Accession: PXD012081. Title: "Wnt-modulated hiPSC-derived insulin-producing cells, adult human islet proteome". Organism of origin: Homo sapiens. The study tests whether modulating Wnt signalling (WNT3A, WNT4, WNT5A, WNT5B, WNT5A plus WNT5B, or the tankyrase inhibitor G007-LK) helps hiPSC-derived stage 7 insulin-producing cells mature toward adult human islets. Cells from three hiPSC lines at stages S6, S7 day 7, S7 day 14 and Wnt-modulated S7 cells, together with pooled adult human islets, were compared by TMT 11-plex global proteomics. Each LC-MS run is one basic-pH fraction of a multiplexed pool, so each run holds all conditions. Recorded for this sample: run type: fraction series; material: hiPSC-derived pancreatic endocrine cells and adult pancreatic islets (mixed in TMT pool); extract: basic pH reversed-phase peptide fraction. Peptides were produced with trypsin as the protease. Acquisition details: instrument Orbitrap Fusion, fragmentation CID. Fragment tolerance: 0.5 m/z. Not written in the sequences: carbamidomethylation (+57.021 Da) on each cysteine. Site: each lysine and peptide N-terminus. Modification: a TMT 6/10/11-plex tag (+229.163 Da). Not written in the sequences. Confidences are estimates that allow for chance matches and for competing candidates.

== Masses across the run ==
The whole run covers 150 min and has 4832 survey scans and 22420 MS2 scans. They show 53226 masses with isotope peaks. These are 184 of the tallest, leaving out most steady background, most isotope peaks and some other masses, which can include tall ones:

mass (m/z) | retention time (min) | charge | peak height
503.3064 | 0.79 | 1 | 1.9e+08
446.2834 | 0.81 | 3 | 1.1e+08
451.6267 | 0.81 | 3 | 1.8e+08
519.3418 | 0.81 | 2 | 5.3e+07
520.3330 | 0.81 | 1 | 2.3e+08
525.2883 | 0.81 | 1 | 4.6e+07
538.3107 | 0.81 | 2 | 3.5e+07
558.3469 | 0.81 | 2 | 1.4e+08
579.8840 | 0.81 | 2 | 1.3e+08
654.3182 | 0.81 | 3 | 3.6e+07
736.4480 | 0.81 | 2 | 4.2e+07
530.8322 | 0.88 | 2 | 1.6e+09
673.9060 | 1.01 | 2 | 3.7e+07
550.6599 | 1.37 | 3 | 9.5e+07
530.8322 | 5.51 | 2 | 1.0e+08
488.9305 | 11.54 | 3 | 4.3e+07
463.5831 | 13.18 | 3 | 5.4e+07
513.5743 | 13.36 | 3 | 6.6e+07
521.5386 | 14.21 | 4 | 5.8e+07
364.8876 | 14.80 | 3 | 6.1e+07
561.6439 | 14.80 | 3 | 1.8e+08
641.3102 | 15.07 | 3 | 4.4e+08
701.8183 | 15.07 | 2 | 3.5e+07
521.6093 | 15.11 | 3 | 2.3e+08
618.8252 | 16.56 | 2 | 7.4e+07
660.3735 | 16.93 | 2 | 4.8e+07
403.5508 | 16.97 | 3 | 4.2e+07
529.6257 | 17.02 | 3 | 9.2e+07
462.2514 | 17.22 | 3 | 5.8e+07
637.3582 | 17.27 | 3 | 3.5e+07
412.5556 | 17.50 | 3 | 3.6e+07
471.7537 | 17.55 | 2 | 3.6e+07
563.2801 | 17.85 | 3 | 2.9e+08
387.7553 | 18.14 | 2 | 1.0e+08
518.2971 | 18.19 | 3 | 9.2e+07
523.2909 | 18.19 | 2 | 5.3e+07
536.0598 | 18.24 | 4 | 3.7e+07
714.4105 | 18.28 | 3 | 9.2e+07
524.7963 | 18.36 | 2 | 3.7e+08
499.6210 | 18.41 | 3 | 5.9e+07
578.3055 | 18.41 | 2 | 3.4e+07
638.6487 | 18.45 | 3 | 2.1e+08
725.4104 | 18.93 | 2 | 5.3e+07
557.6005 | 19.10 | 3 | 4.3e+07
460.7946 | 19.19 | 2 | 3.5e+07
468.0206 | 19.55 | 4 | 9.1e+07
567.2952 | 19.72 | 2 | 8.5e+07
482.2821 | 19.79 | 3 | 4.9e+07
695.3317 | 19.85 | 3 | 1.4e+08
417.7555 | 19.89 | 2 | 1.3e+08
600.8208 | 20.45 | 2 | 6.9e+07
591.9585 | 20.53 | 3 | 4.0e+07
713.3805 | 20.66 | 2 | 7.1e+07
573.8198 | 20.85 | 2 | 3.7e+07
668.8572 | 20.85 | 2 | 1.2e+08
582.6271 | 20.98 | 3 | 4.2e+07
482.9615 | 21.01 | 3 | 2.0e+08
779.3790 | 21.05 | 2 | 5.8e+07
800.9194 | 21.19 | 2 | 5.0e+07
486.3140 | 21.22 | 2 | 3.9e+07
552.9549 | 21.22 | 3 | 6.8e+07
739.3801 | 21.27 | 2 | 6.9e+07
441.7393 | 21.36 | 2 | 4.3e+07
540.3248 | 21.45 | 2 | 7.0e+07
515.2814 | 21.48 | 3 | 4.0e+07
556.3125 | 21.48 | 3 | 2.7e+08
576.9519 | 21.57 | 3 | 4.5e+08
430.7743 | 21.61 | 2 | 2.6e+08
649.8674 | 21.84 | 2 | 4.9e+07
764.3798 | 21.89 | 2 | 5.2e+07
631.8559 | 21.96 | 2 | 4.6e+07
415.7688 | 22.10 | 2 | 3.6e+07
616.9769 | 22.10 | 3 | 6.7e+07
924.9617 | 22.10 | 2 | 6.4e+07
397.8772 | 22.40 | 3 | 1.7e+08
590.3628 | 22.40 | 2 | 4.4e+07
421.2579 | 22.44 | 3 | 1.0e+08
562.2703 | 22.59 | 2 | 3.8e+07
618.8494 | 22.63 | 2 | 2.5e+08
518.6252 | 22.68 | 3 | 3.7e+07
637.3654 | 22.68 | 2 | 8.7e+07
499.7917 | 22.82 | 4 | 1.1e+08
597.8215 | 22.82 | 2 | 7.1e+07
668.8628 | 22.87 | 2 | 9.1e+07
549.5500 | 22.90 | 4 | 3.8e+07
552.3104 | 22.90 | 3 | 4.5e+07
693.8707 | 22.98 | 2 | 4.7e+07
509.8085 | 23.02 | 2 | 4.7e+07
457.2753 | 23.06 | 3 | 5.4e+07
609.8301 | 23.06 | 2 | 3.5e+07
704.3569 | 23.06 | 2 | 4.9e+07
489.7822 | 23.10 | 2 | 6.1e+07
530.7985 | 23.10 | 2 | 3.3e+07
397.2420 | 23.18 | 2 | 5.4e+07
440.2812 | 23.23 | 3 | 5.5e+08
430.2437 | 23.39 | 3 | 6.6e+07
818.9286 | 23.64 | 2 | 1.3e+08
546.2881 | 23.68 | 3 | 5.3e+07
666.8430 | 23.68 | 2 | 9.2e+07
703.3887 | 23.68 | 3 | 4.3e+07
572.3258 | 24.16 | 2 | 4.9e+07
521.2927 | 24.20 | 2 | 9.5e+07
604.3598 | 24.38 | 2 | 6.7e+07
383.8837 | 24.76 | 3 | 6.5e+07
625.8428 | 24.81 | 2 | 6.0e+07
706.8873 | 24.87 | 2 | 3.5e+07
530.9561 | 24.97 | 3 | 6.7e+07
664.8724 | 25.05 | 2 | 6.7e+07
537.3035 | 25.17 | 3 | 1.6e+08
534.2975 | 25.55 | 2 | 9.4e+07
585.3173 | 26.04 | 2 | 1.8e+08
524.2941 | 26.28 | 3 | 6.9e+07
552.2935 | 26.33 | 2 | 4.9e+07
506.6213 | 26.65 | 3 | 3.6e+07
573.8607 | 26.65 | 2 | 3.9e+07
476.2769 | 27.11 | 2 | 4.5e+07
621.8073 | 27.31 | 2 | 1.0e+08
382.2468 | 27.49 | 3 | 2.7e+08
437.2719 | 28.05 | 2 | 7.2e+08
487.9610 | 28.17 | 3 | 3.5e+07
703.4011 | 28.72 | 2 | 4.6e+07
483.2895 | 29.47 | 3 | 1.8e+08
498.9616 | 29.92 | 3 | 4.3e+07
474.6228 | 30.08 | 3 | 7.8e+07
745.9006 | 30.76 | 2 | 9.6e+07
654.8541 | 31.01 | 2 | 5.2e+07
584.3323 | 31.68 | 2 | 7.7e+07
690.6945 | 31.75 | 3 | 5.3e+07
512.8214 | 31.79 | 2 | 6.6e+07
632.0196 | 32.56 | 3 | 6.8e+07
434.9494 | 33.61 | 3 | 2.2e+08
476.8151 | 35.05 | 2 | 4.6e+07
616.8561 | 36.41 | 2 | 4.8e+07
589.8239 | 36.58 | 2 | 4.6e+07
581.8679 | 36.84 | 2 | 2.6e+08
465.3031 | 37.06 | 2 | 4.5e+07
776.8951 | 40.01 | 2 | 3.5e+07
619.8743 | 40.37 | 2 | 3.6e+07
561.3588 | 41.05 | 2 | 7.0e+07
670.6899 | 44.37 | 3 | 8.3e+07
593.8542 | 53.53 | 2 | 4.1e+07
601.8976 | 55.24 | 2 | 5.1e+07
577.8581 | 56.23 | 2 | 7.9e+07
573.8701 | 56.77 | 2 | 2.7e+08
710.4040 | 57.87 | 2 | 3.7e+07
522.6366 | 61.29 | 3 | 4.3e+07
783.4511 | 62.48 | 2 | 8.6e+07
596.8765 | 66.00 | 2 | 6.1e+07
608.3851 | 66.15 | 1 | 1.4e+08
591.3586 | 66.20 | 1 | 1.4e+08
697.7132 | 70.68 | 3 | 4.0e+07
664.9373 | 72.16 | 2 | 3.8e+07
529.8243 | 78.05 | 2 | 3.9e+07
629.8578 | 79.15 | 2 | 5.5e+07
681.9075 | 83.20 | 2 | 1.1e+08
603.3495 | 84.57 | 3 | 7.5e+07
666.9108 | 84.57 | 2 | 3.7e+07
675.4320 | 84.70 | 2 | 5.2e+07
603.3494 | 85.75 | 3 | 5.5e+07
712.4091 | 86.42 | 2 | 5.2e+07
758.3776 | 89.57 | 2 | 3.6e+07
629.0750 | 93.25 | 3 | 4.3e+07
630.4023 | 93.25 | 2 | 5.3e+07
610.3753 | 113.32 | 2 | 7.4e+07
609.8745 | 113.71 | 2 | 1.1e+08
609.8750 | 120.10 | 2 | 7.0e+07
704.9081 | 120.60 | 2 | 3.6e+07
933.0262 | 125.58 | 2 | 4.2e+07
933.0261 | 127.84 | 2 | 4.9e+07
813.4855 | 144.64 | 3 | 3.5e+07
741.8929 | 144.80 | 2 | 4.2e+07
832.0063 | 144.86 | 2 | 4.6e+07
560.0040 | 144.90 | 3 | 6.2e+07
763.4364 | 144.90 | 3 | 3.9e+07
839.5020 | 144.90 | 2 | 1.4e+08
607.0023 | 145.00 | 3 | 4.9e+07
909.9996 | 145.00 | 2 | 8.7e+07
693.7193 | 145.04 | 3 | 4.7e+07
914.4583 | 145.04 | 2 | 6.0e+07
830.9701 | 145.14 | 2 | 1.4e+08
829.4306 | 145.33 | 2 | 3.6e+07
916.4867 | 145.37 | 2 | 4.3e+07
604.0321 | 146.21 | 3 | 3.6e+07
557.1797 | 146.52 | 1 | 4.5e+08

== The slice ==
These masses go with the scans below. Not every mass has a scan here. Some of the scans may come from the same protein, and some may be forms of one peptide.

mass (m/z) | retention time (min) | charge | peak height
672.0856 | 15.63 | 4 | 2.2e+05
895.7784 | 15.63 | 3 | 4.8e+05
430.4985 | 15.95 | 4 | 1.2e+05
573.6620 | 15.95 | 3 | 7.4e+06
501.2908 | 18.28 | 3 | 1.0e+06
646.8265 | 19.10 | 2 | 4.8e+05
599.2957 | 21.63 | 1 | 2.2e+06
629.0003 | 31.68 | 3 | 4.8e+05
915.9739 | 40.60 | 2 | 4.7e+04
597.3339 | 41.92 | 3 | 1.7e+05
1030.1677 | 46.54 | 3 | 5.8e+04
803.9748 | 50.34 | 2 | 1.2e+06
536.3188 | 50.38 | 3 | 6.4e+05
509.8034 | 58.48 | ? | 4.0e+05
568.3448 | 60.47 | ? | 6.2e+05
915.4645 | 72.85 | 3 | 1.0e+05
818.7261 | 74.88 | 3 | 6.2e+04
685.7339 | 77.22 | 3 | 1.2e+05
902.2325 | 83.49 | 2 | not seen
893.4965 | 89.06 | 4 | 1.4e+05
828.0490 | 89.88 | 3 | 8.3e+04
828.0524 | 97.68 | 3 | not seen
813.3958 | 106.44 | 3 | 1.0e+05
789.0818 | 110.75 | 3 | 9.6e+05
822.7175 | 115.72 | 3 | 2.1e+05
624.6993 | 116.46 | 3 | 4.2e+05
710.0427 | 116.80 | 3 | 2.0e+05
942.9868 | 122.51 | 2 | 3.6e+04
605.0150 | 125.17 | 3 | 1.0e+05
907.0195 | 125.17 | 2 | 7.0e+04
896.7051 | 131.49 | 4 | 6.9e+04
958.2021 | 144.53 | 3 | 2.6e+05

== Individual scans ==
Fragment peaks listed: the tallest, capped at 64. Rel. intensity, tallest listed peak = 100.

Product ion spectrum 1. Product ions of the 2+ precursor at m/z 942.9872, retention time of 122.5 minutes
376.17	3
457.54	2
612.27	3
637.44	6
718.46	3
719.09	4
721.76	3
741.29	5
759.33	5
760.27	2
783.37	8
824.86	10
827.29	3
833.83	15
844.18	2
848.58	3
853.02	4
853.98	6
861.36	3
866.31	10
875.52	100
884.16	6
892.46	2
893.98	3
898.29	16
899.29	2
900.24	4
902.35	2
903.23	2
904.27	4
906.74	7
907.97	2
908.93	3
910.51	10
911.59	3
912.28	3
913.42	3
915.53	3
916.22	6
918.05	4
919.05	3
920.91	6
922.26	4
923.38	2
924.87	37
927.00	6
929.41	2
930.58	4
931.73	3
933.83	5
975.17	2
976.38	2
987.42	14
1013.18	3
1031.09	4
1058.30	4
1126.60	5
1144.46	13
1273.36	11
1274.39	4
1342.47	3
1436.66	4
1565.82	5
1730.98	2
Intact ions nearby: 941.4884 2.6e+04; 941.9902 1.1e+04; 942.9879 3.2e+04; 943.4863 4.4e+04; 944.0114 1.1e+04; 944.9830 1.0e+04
Suggested sequence: SVGTSQELLEYETTV
Match confidence: good
Fragment assignments:
612.27: y5+
741.29: y6+
1144.46: b9+
1273.36: b10+
1436.66: b11+
1565.82: b12+
900.24: b7-H2O+
1126.60: b9-H2O+
933.83: precursor-H2O++
1274.39: b10+ isotope

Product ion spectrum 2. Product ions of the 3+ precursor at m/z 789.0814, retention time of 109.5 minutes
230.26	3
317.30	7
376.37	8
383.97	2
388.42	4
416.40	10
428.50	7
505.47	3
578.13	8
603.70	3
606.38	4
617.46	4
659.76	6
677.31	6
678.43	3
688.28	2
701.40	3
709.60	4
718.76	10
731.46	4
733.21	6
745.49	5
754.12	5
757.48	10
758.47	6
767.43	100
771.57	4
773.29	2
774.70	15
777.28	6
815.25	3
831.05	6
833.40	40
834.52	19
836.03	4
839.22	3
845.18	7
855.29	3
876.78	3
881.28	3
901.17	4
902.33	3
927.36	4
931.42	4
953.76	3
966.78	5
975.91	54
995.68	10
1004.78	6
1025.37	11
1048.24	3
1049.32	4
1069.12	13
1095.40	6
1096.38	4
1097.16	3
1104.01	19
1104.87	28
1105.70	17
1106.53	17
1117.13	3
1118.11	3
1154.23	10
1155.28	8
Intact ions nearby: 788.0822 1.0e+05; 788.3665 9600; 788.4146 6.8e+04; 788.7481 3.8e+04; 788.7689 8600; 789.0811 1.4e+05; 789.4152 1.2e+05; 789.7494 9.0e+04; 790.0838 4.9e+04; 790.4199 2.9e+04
Suggested sequence: unidentified

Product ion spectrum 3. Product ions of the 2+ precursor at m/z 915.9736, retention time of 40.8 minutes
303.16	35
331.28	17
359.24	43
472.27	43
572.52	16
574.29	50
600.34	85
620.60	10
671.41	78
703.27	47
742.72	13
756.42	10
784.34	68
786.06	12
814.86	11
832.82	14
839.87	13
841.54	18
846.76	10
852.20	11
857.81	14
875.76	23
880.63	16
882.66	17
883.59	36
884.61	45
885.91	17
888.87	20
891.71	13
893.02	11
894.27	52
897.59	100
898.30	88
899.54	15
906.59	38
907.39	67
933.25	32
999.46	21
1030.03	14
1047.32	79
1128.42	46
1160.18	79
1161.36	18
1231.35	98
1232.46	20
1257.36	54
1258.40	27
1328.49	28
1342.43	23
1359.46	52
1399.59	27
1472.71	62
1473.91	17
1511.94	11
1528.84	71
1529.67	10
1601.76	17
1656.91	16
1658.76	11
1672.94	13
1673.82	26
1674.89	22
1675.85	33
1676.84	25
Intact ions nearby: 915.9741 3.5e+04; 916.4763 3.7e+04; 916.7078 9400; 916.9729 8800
Suggested sequence: ELQALNTEEAAEQR
Match confidence: firm
Fragment assignments:
303.16: y2+
574.29: y5+
703.27: y6+
933.25: y8+
1047.32: y9+
1160.18: y10+
1231.35: y11+
1359.46: y12+
1472.71: y13+
359.24: b1+
472.27: b2+
600.34: b3+
671.41: b4+
784.34: b5+
898.30: b6+
999.46: b7+
1128.42: b8+
1257.36: b9+
1328.49: b10+
1399.59: b11+
1528.84: b12+
1656.91: b13+
1342.43: y12-NH3+
331.28: a1+
756.42: a5+
906.59: precursor-H2O++
1161.36: y10+ isotope
1232.46: y11+ isotope
1258.40: b9+ isotope
1529.67: b12+ isotope

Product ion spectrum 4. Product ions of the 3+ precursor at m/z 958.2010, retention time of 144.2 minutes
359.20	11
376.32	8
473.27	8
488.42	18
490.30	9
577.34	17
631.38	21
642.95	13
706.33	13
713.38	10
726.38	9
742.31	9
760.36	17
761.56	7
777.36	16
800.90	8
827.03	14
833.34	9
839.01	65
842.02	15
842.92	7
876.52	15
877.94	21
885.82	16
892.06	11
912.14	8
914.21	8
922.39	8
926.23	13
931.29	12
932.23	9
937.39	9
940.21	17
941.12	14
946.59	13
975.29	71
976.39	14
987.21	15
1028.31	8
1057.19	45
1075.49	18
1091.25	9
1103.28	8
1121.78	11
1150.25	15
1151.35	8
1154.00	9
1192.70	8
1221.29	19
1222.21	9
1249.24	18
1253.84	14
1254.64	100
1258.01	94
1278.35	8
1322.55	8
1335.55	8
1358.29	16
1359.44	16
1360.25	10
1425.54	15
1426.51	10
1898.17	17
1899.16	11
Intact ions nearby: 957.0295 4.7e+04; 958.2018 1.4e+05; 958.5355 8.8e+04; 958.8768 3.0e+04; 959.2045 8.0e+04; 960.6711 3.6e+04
Suggested sequence: EPPGLIFNKVEVSEDEPASK
Match confidence: good
Fragment assignments:
376.32: y1+
631.38: y4+
760.36: y5+
1075.49: y15++
1258.01: y19++
839.01: y19+++
359.20: b1+
777.36: b10++
842.02: b11++
1057.19: b15++
1121.78: b16++
926.23: b13-H2O++
761.56: y5+ isotope

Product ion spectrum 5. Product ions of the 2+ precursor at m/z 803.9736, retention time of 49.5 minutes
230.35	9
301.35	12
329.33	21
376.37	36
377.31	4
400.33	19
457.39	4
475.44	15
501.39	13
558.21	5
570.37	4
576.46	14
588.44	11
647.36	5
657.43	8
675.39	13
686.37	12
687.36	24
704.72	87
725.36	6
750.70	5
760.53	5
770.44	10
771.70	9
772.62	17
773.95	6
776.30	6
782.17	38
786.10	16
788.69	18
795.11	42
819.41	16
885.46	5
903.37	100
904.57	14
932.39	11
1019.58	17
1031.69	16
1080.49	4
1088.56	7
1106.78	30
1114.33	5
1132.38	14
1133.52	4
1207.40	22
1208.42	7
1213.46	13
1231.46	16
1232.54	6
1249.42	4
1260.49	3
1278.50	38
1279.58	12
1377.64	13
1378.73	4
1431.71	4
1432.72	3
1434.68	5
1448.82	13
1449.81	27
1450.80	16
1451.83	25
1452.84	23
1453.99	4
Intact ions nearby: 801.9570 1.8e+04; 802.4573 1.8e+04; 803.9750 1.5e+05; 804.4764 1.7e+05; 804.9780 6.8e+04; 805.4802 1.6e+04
Suggested sequence: VATSSLDQTVK
Match confidence: firm
Fragment assignments:
376.37: y1+
475.44: y2+
576.46: y3+
704.72: y4+
819.41: y5+
932.39: y6+
1019.58: y7+
1106.78: y8+
1278.50: y10+
329.33: b1+
400.33: b2+
501.39: b3+
588.44: b4+
675.39: b5+
788.69: b6+
903.37: b7+
1031.69: b8+
457.39: y2-H2O+
686.37: y4-H2O+
687.36: y4-NH3+
1088.56: y8-H2O+
570.37: b4-H2O+
657.43: b5-H2O+
770.44: b6-H2O+
885.46: b7-H2O+
301.35: a1+
647.36: a5+
760.53: a6+
795.11: precursor-H2O++
377.31: y1+ isotope
904.57: b7+ isotope
1279.58: y10+ isotope

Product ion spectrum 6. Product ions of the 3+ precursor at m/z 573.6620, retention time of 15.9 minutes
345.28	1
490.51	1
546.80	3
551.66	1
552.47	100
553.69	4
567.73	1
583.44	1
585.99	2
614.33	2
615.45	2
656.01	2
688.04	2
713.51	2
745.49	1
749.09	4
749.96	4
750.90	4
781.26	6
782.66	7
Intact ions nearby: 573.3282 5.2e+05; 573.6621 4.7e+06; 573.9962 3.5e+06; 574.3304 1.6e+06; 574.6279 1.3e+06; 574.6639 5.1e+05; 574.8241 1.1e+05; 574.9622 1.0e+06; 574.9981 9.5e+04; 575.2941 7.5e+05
Suggested sequence: DM[Oxidation]GPPKENK
Match confidence: good
Fragment assignments:
688.04: y8++

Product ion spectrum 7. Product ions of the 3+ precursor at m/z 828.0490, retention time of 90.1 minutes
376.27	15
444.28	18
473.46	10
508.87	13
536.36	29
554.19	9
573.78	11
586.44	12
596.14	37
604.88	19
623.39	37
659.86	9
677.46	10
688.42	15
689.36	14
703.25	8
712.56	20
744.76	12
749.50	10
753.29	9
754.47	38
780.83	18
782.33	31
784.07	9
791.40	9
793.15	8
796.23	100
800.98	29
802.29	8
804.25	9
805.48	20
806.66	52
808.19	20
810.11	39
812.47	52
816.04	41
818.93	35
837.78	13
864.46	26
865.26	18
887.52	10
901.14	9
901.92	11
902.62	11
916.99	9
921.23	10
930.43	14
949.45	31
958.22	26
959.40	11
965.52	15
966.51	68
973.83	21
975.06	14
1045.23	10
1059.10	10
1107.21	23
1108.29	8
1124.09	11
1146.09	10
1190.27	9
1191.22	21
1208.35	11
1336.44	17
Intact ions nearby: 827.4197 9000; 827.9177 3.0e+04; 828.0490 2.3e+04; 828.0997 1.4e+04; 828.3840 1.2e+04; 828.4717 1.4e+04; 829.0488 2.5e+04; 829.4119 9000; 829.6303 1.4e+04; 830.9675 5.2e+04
Suggested sequence: GLWM[Oxidation]DCVTQSTGM[Oxidation]MSCK
Match confidence: good
Fragment assignments:
376.27: y1+
536.36: y2+
623.39: y3+
754.47: y4+
573.78: y8++
688.42: y10++
586.44: b3+
604.88: b8++
712.56: b10++
791.40: b12++
930.43: b14++
596.14: b8-H2O++
659.86: b9-H2O++
782.33: b12-H2O++

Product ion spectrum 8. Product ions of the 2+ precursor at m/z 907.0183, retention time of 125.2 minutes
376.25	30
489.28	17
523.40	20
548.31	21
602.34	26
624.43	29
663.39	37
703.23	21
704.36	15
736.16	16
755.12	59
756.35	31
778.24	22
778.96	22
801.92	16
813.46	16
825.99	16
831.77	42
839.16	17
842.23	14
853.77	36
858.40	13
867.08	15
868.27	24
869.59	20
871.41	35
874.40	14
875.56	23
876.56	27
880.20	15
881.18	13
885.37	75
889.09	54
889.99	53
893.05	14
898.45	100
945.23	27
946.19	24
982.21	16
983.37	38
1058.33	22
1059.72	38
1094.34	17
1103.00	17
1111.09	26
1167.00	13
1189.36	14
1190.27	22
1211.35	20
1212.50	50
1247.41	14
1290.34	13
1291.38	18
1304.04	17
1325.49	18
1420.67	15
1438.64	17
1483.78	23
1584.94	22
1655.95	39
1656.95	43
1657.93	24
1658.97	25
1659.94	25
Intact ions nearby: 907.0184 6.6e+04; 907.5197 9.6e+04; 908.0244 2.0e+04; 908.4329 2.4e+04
Suggested sequence: TGTLTQNIMTFK
Match confidence: firm
Fragment assignments:
376.25: y1+
523.40: y2+
624.43: y3+
755.12: y4+
868.27: y5+
489.28: b3+
602.34: b4+
703.23: b5+
813.46: b6-H2O+
1420.67: b11-NH3+
898.45: precursor-H2O++

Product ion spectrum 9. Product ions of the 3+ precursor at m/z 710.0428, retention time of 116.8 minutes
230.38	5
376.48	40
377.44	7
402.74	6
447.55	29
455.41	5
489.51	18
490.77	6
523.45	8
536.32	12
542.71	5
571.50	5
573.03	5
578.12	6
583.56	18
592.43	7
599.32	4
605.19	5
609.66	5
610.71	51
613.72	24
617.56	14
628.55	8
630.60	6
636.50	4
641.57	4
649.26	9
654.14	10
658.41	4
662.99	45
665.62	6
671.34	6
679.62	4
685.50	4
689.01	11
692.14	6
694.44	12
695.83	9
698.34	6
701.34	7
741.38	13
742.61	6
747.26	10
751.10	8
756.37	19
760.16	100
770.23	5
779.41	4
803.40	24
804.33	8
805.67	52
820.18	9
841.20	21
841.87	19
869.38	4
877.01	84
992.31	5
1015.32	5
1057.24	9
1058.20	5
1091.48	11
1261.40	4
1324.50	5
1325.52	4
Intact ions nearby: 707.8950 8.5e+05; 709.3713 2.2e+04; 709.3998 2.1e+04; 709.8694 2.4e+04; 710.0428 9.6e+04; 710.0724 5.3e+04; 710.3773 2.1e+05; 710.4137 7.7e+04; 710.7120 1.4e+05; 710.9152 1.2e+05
Suggested sequence: NVQSFPLDEQMYAK
Match confidence: firm
Fragment assignments:
376.48: y1+
447.55: y2+
610.71: y3+
741.38: y4+
571.50: b3+
658.41: b4+
805.67: b5+
694.44: b10++
760.16: b11++
841.87: b12++
877.01: b13++
641.57: b4-NH3+
685.50: b10-H2O++
751.10: b11-H2O++
377.44: y1+ isotope

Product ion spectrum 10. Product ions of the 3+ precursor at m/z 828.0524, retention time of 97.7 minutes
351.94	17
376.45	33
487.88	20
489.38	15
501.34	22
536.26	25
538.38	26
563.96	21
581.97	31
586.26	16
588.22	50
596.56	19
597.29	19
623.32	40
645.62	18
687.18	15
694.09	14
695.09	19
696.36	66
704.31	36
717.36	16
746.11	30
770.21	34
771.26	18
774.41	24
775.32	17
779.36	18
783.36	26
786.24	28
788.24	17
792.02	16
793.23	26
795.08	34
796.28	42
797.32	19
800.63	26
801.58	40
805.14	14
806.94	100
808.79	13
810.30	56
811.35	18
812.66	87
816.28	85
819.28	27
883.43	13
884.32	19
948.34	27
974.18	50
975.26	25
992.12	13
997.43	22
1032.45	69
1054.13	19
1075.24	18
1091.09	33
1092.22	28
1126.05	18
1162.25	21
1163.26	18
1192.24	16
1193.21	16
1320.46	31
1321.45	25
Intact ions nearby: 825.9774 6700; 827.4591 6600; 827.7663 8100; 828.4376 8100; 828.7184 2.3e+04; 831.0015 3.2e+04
The same precursor as scan 7, but 8 min later. A modification may sit on another residue here, which would move the fragments between the two sites. Recurring here: that scan's b3+, y2+ and y3+.
Suggested sequence: GLWMDCVTQSTGM[Oxidation]M[Oxidation]SCK
Match confidence: firm
Fragment assignments:
536.26: y2+
623.32: y3+
770.21: y4+
1075.24: y7+
538.38: y7++
1162.25: y8+
581.97: y8++
645.62: y9++
696.36: y10++
883.43: y13++
586.26: b3+
717.36: b4+
992.12: b6+
1192.24: b8+
596.56: b8++
1320.46: b9+
704.31: b10++
783.36: b12++
1054.13: b16++
774.41: b12-H2O++
746.11: y11++ or b11-H2O++
974.18: y6+ or b15++
771.26: y4+ isotope
1163.26: y8+ isotope
1321.45: b9+ isotope

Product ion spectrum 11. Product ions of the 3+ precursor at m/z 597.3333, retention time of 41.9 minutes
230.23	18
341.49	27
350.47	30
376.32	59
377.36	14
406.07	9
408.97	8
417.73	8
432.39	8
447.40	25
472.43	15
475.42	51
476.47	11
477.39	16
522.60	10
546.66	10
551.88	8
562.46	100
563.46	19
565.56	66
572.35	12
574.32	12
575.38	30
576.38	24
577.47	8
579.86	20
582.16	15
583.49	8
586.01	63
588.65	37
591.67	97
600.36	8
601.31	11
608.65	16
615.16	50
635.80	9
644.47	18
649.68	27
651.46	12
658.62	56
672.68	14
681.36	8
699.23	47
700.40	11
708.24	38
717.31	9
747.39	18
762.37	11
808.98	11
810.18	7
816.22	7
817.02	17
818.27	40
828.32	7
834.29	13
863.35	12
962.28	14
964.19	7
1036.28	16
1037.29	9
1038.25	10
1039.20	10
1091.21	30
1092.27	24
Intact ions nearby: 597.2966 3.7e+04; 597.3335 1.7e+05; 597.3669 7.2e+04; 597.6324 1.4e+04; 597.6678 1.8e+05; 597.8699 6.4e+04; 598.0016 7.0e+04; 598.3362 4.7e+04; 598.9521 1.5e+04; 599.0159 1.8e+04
Suggested sequence: IEQFSQEHSVK
Match confidence: firm
Fragment assignments:
376.32: y1+
475.42: y2+
562.46: y3+
350.47: y4++
828.32: y5+
522.60: y7++
472.43: b2+
600.36: b3+
747.39: b4+
834.29: b5+
417.73: b5++
546.66: b7++
615.16: b8++
658.62: b9++
708.24: b10++
681.36: y4-H2O+
583.49: b3-NH3+
408.97: b5-H2O++
572.35: a3+
591.67: precursor-H2O+++
377.36: y1+ isotope
476.47: y2+ isotope
563.46: y3+ isotope

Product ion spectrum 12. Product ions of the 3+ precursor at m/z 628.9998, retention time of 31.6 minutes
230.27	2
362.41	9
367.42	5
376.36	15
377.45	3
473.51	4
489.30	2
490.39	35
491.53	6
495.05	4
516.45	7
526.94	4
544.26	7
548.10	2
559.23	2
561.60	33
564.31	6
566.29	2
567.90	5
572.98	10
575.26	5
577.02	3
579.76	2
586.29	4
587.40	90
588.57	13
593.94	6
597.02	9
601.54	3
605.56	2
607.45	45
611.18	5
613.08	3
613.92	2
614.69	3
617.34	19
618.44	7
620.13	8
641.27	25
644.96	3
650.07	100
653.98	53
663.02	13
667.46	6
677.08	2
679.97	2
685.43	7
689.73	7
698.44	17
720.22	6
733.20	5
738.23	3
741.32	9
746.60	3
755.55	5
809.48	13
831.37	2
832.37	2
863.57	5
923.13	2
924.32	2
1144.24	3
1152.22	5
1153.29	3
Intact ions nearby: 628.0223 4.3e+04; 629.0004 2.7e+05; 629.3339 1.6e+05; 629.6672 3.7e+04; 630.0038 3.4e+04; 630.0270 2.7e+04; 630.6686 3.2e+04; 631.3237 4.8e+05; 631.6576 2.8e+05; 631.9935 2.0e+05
Suggested sequence: none found

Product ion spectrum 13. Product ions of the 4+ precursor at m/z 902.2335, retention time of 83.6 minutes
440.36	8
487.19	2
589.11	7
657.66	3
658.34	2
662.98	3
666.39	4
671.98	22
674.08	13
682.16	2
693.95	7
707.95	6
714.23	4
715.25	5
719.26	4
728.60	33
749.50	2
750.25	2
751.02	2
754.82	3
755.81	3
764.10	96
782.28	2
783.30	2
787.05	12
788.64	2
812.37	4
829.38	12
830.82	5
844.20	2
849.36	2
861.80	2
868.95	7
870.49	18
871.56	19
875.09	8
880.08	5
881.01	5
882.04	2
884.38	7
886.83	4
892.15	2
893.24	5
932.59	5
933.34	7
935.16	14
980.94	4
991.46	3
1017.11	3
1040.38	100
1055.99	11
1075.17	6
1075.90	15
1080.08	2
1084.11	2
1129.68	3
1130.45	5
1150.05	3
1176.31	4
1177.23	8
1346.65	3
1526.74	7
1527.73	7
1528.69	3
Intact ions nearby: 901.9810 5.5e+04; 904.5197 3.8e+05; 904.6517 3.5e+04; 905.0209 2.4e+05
Suggested sequence: REEAEESGPQLAPLGAPAPEPKPEPEPPAR selected as M+1
Match confidence: firm
Fragment assignments:
440.36: y4+
666.39: y6+
1346.65: y10+
674.08: y10++
787.05: y12++
935.16: y16++
991.46: y17++
1040.38: y18++
1075.90: y19++
715.25: b4+
671.98: b10++
728.60: b11++
1526.74: b12+
764.10: b12++
1017.11: b18++
1055.99: b26+++
1527.73: b12+ isotope

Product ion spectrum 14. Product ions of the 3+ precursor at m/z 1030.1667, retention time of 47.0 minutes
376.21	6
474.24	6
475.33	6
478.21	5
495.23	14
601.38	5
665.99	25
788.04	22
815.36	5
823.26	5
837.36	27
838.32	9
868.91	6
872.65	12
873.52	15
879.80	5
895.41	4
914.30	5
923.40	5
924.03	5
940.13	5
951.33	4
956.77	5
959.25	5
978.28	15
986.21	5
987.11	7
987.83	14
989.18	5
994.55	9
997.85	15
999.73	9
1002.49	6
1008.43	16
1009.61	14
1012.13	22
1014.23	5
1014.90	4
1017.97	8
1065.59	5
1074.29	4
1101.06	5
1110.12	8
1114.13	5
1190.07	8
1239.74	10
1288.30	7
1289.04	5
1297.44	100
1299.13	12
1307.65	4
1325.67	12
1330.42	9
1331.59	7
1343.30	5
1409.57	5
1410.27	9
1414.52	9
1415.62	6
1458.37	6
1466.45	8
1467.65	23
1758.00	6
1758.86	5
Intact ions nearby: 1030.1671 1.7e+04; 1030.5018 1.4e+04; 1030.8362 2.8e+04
Suggested sequence: EDQKQNEPFVATQSSACVDGPANH selected as M+1
Match confidence: firm
Fragment assignments:
495.23: y5+
940.13: y9+
1343.30: y13+
1414.52: y14+
1307.65: y22++
474.24: b2+
601.38: b6++
1330.42: b7+
665.99: b7++
788.04: b9++
837.36: b10++
987.83: b13++
1110.12: b16++
1190.07: b17++
1239.74: b18++
1297.44: b19++
1325.67: b20++
1466.45: b23++
478.21: y5-NH3+
1101.06: b16-H2O++
1331.59: b7+ isotope
1415.62: y14+ isotope

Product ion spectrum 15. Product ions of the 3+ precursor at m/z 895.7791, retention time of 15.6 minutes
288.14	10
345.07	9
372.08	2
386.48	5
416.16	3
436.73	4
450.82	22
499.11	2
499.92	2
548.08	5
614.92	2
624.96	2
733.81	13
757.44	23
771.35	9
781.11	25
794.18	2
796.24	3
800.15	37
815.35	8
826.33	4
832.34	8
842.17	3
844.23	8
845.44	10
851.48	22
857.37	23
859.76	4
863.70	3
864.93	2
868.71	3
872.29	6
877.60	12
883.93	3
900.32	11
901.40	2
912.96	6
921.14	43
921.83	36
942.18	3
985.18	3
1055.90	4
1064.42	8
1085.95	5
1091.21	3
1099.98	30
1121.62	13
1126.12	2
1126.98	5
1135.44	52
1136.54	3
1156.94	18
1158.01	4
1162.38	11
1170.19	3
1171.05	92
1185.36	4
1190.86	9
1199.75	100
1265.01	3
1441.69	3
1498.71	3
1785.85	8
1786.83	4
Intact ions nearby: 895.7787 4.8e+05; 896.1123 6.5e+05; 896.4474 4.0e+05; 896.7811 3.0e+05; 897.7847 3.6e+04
Suggested sequence: QRQEEPPPGPQRPDQSAAAAGPGD
Match confidence: firm
Fragment assignments:
288.14: y3+
345.07: y4+
416.16: y5+
844.23: y10+
796.24: y17++
1785.85: y19+
771.35: b4+
900.32: b5+
450.82: b5++
499.11: b6++
624.96: b9++
815.35: b12++
921.14: b14++
1064.42: b17++
1099.98: b18++
733.81: b18+++
1135.44: b19++
757.44: b19+++
1171.05: b20++
781.11: b20+++
1199.75: b21++
800.15: b21+++
851.48: b23+++
826.33: y10-H2O+
1162.38: b20-H2O++ or b20-NH3++
901.40: b5+ isotope
1786.83: y19+ isotope

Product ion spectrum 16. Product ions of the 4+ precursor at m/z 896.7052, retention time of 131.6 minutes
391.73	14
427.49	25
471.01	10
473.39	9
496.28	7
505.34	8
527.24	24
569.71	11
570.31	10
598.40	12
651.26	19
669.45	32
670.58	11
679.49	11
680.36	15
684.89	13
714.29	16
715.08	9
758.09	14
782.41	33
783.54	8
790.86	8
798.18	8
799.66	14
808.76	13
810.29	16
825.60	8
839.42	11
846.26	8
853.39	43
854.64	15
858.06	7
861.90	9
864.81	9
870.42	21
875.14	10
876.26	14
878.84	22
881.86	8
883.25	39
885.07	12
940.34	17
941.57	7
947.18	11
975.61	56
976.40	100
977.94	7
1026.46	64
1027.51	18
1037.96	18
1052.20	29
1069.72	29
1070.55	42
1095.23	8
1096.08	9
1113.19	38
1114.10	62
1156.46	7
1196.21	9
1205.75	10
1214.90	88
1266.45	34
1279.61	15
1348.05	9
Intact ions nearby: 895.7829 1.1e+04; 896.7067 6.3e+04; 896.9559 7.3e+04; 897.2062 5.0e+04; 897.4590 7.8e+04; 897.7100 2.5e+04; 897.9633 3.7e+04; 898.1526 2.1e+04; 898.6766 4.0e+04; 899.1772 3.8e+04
Suggested sequence: LAALALASSEN[Deamidated]SSSTPEECEEMSEKPK
Match confidence: tentative
Also possible: LAALALASSENSSSTPEECEEMSEKPK selected as M+1 (speculative)
Fragment assignments under the best match:
473.39: y2+
798.18: y9++
1026.46: y13++
684.89: y13+++
1113.19: y15++
1214.90: y17++
810.29: y17+++
598.40: b4+
669.45: b5+
782.41: b6+
853.39: b7+
940.34: b8+
1156.46: b10+
651.26: b5-H2O+
825.60: a7+
670.58: b5+ isotope
783.54: b6+ isotope

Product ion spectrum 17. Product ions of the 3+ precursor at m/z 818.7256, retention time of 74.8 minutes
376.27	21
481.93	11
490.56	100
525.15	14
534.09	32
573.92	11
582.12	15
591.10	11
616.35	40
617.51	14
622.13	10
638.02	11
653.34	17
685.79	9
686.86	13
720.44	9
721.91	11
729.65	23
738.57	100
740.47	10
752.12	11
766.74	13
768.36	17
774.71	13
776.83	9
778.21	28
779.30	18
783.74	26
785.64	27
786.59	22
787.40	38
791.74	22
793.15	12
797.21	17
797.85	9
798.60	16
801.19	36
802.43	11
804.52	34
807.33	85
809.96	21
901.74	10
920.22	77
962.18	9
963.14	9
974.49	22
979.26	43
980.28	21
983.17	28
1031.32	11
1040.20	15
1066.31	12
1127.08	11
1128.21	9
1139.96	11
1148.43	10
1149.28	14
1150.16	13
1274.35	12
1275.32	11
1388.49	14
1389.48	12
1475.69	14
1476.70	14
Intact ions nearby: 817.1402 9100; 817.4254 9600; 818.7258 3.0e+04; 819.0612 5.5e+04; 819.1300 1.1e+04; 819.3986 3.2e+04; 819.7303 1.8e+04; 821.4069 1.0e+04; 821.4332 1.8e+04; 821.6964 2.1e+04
Suggested sequence: QSYGLSM[Oxidation]DFNSPNDYNK
Match confidence: firm
Fragment assignments:
376.27: y1+
653.34: y3+
768.36: y4+
979.26: y6+
1066.31: y7+
534.09: y7++
721.91: y10++
638.02: b9++
1388.49: b10+
1475.69: b11+
738.57: b11++
901.74: b14++
983.17: b15++
685.79: b10-H2O++
490.56: y2+ or y6++
1040.20: b16++ or y16-H2O++
980.28: y6+ isotope
1389.48: b10+ isotope
1476.70: b11+ isotope

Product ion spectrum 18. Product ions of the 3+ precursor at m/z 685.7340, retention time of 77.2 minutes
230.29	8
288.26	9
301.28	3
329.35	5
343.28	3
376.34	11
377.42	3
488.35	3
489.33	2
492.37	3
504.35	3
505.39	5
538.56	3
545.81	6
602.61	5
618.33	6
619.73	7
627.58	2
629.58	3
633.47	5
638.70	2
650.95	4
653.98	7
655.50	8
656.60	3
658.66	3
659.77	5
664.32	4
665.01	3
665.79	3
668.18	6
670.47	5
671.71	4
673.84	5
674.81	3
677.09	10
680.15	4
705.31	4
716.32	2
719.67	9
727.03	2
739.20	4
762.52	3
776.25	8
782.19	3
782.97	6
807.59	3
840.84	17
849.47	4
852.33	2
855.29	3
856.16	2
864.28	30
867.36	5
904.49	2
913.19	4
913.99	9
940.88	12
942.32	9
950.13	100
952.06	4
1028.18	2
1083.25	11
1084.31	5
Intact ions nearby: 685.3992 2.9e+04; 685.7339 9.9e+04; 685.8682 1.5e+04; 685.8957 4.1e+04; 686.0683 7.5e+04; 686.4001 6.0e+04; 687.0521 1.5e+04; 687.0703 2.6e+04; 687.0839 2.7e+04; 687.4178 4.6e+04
Suggested sequence: VYSCLNNKLEK
Match confidence: firm
Fragment assignments:
376.34: y1+
505.39: y2+
618.33: y3+
602.61: y6++
864.28: y10++
329.35: b1+
492.37: b2+
719.67: b8++
840.84: b10++
301.28: a1+
377.42: y1+ isotope

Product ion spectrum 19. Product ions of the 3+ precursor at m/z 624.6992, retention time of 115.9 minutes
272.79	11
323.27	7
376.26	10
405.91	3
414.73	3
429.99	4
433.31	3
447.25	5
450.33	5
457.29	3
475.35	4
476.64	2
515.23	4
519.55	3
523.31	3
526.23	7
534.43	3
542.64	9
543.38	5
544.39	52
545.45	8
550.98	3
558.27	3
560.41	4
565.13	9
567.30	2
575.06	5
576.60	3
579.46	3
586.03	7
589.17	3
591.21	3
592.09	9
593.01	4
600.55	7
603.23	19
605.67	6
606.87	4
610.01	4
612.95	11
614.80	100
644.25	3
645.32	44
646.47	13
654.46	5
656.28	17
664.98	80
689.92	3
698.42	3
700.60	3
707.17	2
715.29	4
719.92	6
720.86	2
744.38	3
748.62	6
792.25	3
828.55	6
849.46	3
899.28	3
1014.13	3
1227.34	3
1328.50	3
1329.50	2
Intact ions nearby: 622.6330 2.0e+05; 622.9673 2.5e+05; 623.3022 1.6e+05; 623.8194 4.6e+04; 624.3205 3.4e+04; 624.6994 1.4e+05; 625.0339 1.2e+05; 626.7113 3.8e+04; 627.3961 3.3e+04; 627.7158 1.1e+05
Suggested sequence: DGVLTLAN[Deamidated]NVTPAK
Match confidence: fair
Also possible: DGVLTLANN[Deamidated]VTPAK (speculative)
Fragment assignments under the best match:
376.26: y1+
447.25: y2+
544.39: y3+
272.79: y3++
645.32: y4+
323.27: y4++
579.46: y9++
828.55: b6+
450.33: b7++
565.13: b9++
614.80: b10++
664.98: b11++
656.28: b11-H2O++ or b11-NH3++
545.45: y3+ isotope
646.47: y4+ isotope

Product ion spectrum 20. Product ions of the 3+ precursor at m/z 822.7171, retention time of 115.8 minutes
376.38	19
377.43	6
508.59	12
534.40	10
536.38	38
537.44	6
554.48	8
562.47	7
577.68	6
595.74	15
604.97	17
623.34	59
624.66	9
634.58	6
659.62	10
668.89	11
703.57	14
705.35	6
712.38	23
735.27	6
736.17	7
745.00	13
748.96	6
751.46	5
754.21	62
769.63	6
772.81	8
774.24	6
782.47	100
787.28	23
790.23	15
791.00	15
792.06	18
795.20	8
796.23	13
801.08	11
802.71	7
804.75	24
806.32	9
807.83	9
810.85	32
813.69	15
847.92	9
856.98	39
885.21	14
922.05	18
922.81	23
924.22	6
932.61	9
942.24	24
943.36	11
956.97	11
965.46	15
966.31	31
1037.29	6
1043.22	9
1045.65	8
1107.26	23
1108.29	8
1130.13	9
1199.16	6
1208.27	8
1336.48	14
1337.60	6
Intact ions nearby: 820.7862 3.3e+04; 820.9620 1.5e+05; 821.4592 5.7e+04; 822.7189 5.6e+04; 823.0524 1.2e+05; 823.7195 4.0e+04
Against scan 7, the neutral mass is about 16.00 Da lighter. Shared peaks include scan 7's b8++, b10++, y1+, y2+, y3+ and y4+. Moved by the same mass, divided by the ion's charge: that scan's b14++ to 922.81.
Suggested sequence: GLWM[Oxidation]DCVTQSTGMMSCK
Match confidence: firm
Fragment assignments:
376.38: y1+
536.38: y2+
623.34: y3+
754.21: y4+
885.21: y5+
942.24: y6+
1043.22: y7+
1107.26: b7+
1208.27: b8+
604.97: b8++
1336.48: b9+
668.89: b9++
712.38: b10++
856.98: b13++
922.81: b14++
966.31: b15++
1045.65: b16++
736.17: y4-H2O+
924.22: y6-H2O+
595.74: b8-H2O++
782.47: b12-H2O++
847.92: b13-H2O++
956.97: b15-H2O++
705.35: a4+
377.43: y1+ isotope
537.44: y2+ isotope
943.36: y6+ isotope
1108.29: b7+ isotope
1337.60: b9+ isotope

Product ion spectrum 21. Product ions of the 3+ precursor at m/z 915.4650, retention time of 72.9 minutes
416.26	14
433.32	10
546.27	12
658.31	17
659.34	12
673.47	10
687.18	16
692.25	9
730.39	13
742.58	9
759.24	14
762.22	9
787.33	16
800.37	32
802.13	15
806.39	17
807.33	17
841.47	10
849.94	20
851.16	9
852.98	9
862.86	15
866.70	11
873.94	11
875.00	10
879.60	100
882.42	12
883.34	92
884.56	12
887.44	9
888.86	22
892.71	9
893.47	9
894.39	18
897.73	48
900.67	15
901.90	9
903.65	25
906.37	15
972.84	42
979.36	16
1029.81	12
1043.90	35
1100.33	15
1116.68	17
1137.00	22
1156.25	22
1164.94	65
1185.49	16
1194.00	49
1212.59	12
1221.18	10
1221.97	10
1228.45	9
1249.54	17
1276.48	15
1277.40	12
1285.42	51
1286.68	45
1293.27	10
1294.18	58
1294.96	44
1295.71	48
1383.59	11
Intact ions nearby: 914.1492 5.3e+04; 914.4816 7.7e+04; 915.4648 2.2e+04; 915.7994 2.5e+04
Suggested sequence: unidentified

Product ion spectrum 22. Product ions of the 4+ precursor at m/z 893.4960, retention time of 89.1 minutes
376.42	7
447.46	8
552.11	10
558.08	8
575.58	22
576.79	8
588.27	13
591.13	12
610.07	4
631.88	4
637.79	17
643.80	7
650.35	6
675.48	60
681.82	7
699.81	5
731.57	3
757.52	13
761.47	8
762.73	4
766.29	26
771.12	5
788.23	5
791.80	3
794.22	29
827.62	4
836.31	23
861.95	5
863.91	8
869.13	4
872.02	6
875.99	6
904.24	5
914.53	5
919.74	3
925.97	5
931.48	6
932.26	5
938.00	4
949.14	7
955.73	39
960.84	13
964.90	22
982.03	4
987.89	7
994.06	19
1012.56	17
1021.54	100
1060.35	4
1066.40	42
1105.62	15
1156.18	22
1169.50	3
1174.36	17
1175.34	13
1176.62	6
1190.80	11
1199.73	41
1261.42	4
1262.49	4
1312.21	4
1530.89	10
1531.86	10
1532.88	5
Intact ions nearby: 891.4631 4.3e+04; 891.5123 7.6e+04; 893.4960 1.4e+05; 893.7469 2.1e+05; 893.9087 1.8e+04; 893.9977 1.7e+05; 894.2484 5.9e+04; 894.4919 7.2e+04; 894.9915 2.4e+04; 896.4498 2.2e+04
Suggested sequence: KQEGPATQVDSAVGTLPATSPQSTSVQAK
Match confidence: good
Fragment assignments:
376.42: y1+
447.46: y2+
575.58: y3+
761.47: y5+
588.27: y9++
1530.89: y13+
766.29: y13++
836.31: b12++
964.90: b15++
1021.54: b16++
931.48: y7-H2O+
827.62: b3-NH3+
955.73: b15-H2O++
1012.56: b16-NH3++ or b16-H2O++
1531.86: y13+ isotope

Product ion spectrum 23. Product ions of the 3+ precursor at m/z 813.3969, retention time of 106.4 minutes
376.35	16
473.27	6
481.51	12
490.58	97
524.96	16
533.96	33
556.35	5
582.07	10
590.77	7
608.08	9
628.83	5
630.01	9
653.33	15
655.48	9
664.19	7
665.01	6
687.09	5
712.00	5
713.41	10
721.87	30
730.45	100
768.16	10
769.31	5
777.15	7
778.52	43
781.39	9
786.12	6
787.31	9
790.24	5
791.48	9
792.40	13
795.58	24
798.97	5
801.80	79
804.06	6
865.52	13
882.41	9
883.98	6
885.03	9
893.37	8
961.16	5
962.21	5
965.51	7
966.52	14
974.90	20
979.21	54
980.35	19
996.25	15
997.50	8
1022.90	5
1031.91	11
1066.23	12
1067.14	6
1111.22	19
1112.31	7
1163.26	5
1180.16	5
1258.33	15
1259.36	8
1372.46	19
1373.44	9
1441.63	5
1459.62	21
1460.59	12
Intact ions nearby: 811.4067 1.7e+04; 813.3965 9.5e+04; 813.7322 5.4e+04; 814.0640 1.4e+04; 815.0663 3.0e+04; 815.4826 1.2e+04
Compared with scan 17, this peptide measures about 15.99 Da lighter. Shared peaks include that scan's y1+, y3+, y4+, y6+, y7+, y7++ and y10++. Shifted by that mass, divided by the ion's charge: scan 17's b9++ to 630.01, b10+ to 1372.46, b11+ to 1459.62, b11++ to 730.45, b14++ to 893.37.
Suggested sequence: QSYGLSMDFNSPNDYNK
Match confidence: firm
Fragment assignments:
376.35: y1+
653.33: y3+
768.16: y4+
882.41: y5+
979.21: y6+
1066.23: y7+
533.96: y7++
590.77: y8++
664.19: y9++
721.87: y10++
787.31: y11++
608.08: b3+
865.52: b6+
996.25: b7+
1111.22: b8+
556.35: b8++
1258.33: b9+
630.01: b9++
1372.46: b10+
1459.62: b11+
730.45: b11++
893.37: b14++
974.90: b15++
473.27: y2-NH3+
1441.63: b11-H2O+
1022.90: b16-H2O++
490.58: y6++ or y2+
778.52: b5+ or b12++
1031.91: b16++ or y16-H2O++
769.31: y4+ isotope
980.35: y6+ isotope
1067.14: y7+ isotope
1112.31: b8+ isotope
1259.36: b9+ isotope
1373.44: b10+ isotope
1460.59: b11+ isotope

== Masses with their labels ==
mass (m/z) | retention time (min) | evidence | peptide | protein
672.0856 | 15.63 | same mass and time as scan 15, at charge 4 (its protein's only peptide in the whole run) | QRQEEPPPGPQRPDQSAAAAGPGD | TRIR (rests on one peptide)
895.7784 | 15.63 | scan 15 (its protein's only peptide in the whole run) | QRQEEPPPGPQRPDQSAAAAGPGD | TRIR (rests on one peptide)
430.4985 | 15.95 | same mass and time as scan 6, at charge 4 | DM[Oxidation]GPPKENK | MAP4
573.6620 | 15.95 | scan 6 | DM[Oxidation]GPPKENK | MAP4
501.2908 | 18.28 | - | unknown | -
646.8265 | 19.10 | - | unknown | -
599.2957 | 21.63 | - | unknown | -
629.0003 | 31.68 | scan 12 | unknown | -
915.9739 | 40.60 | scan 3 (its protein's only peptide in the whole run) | ELQALNTEEAAEQR | HNF1B (rests on one peptide)
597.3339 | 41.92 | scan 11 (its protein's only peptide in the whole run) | IEQFSQEHSVK | CWF19L2 (rests on one peptide)
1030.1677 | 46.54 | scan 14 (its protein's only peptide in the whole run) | EDQKQNEPFVATQSSACVDGPANH selected as M+1 | KCNK1 (rests on one peptide)
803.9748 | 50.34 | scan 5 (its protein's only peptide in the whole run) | VATSSLDQTVK | WDR18 (rests on one peptide)
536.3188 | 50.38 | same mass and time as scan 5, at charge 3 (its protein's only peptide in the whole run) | VATSSLDQTVK | WDR18 (rests on one peptide)
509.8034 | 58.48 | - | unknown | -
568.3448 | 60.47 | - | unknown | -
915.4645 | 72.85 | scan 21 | unknown | -
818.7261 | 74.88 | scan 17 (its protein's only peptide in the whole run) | QSYGLSM[Oxidation]DFNSPNDYNK | ARID2 (rests on one peptide)
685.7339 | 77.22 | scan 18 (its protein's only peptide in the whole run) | VYSCLNNKLEK | RIF1 (rests on one peptide)
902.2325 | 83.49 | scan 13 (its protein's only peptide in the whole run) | REEAEESGPQLAPLGAPAPEPKPEPEPPAR selected as M+1 | EFHD1 (rests on one peptide)
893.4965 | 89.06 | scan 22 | KQEGPATQVDSAVGTLPATSPQSTSVQAK | a variant or close relative of TCOF1
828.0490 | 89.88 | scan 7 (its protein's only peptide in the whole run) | GLWM[Oxidation]DCVTQSTGM[Oxidation]MSCK | CLDN7 (rests on one peptide)
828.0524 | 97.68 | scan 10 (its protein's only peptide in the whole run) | GLWMDCVTQSTGM[Oxidation]M[Oxidation]SCK | CLDN7 (rests on one peptide)
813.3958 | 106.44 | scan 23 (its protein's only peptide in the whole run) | QSYGLSMDFNSPNDYNK | ARID2 (rests on one peptide)
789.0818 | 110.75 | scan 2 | unknown | -
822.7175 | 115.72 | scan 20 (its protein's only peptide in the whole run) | GLWM[Oxidation]DCVTQSTGMMSCK | CLDN7 (rests on one peptide)
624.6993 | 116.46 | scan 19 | DGVLTLAN[Deamidated]NVTPAK (site uncertain) | MAP4
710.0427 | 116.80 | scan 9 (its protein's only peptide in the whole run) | NVQSFPLDEQMYAK | SUCO (rests on one peptide)
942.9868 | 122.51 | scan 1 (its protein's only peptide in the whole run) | SVGTSQELLEYETTV | XKR7 (rests on one peptide)
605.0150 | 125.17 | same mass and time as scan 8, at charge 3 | TGTLTQNIMTFK | ATP8B1 (or a close relative)
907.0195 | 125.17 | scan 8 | TGTLTQNIMTFK | ATP8B1 (or a close relative)
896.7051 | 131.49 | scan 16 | LAALALASSEN[Deamidated]SSSTPEECEEMSEKPK (only a guess) | NOP56, if the peptide is right
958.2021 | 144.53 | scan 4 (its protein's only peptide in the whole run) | EPPGLIFNKVEVSEDEPASK | SURF6 (rests on one peptide)

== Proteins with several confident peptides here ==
- Scans 6 and 19: 2 peptides of Microtubule-associated protein 4 (MAP4, P27816). These scans cover residues 369-377 and 561-574 of its 1152 residues.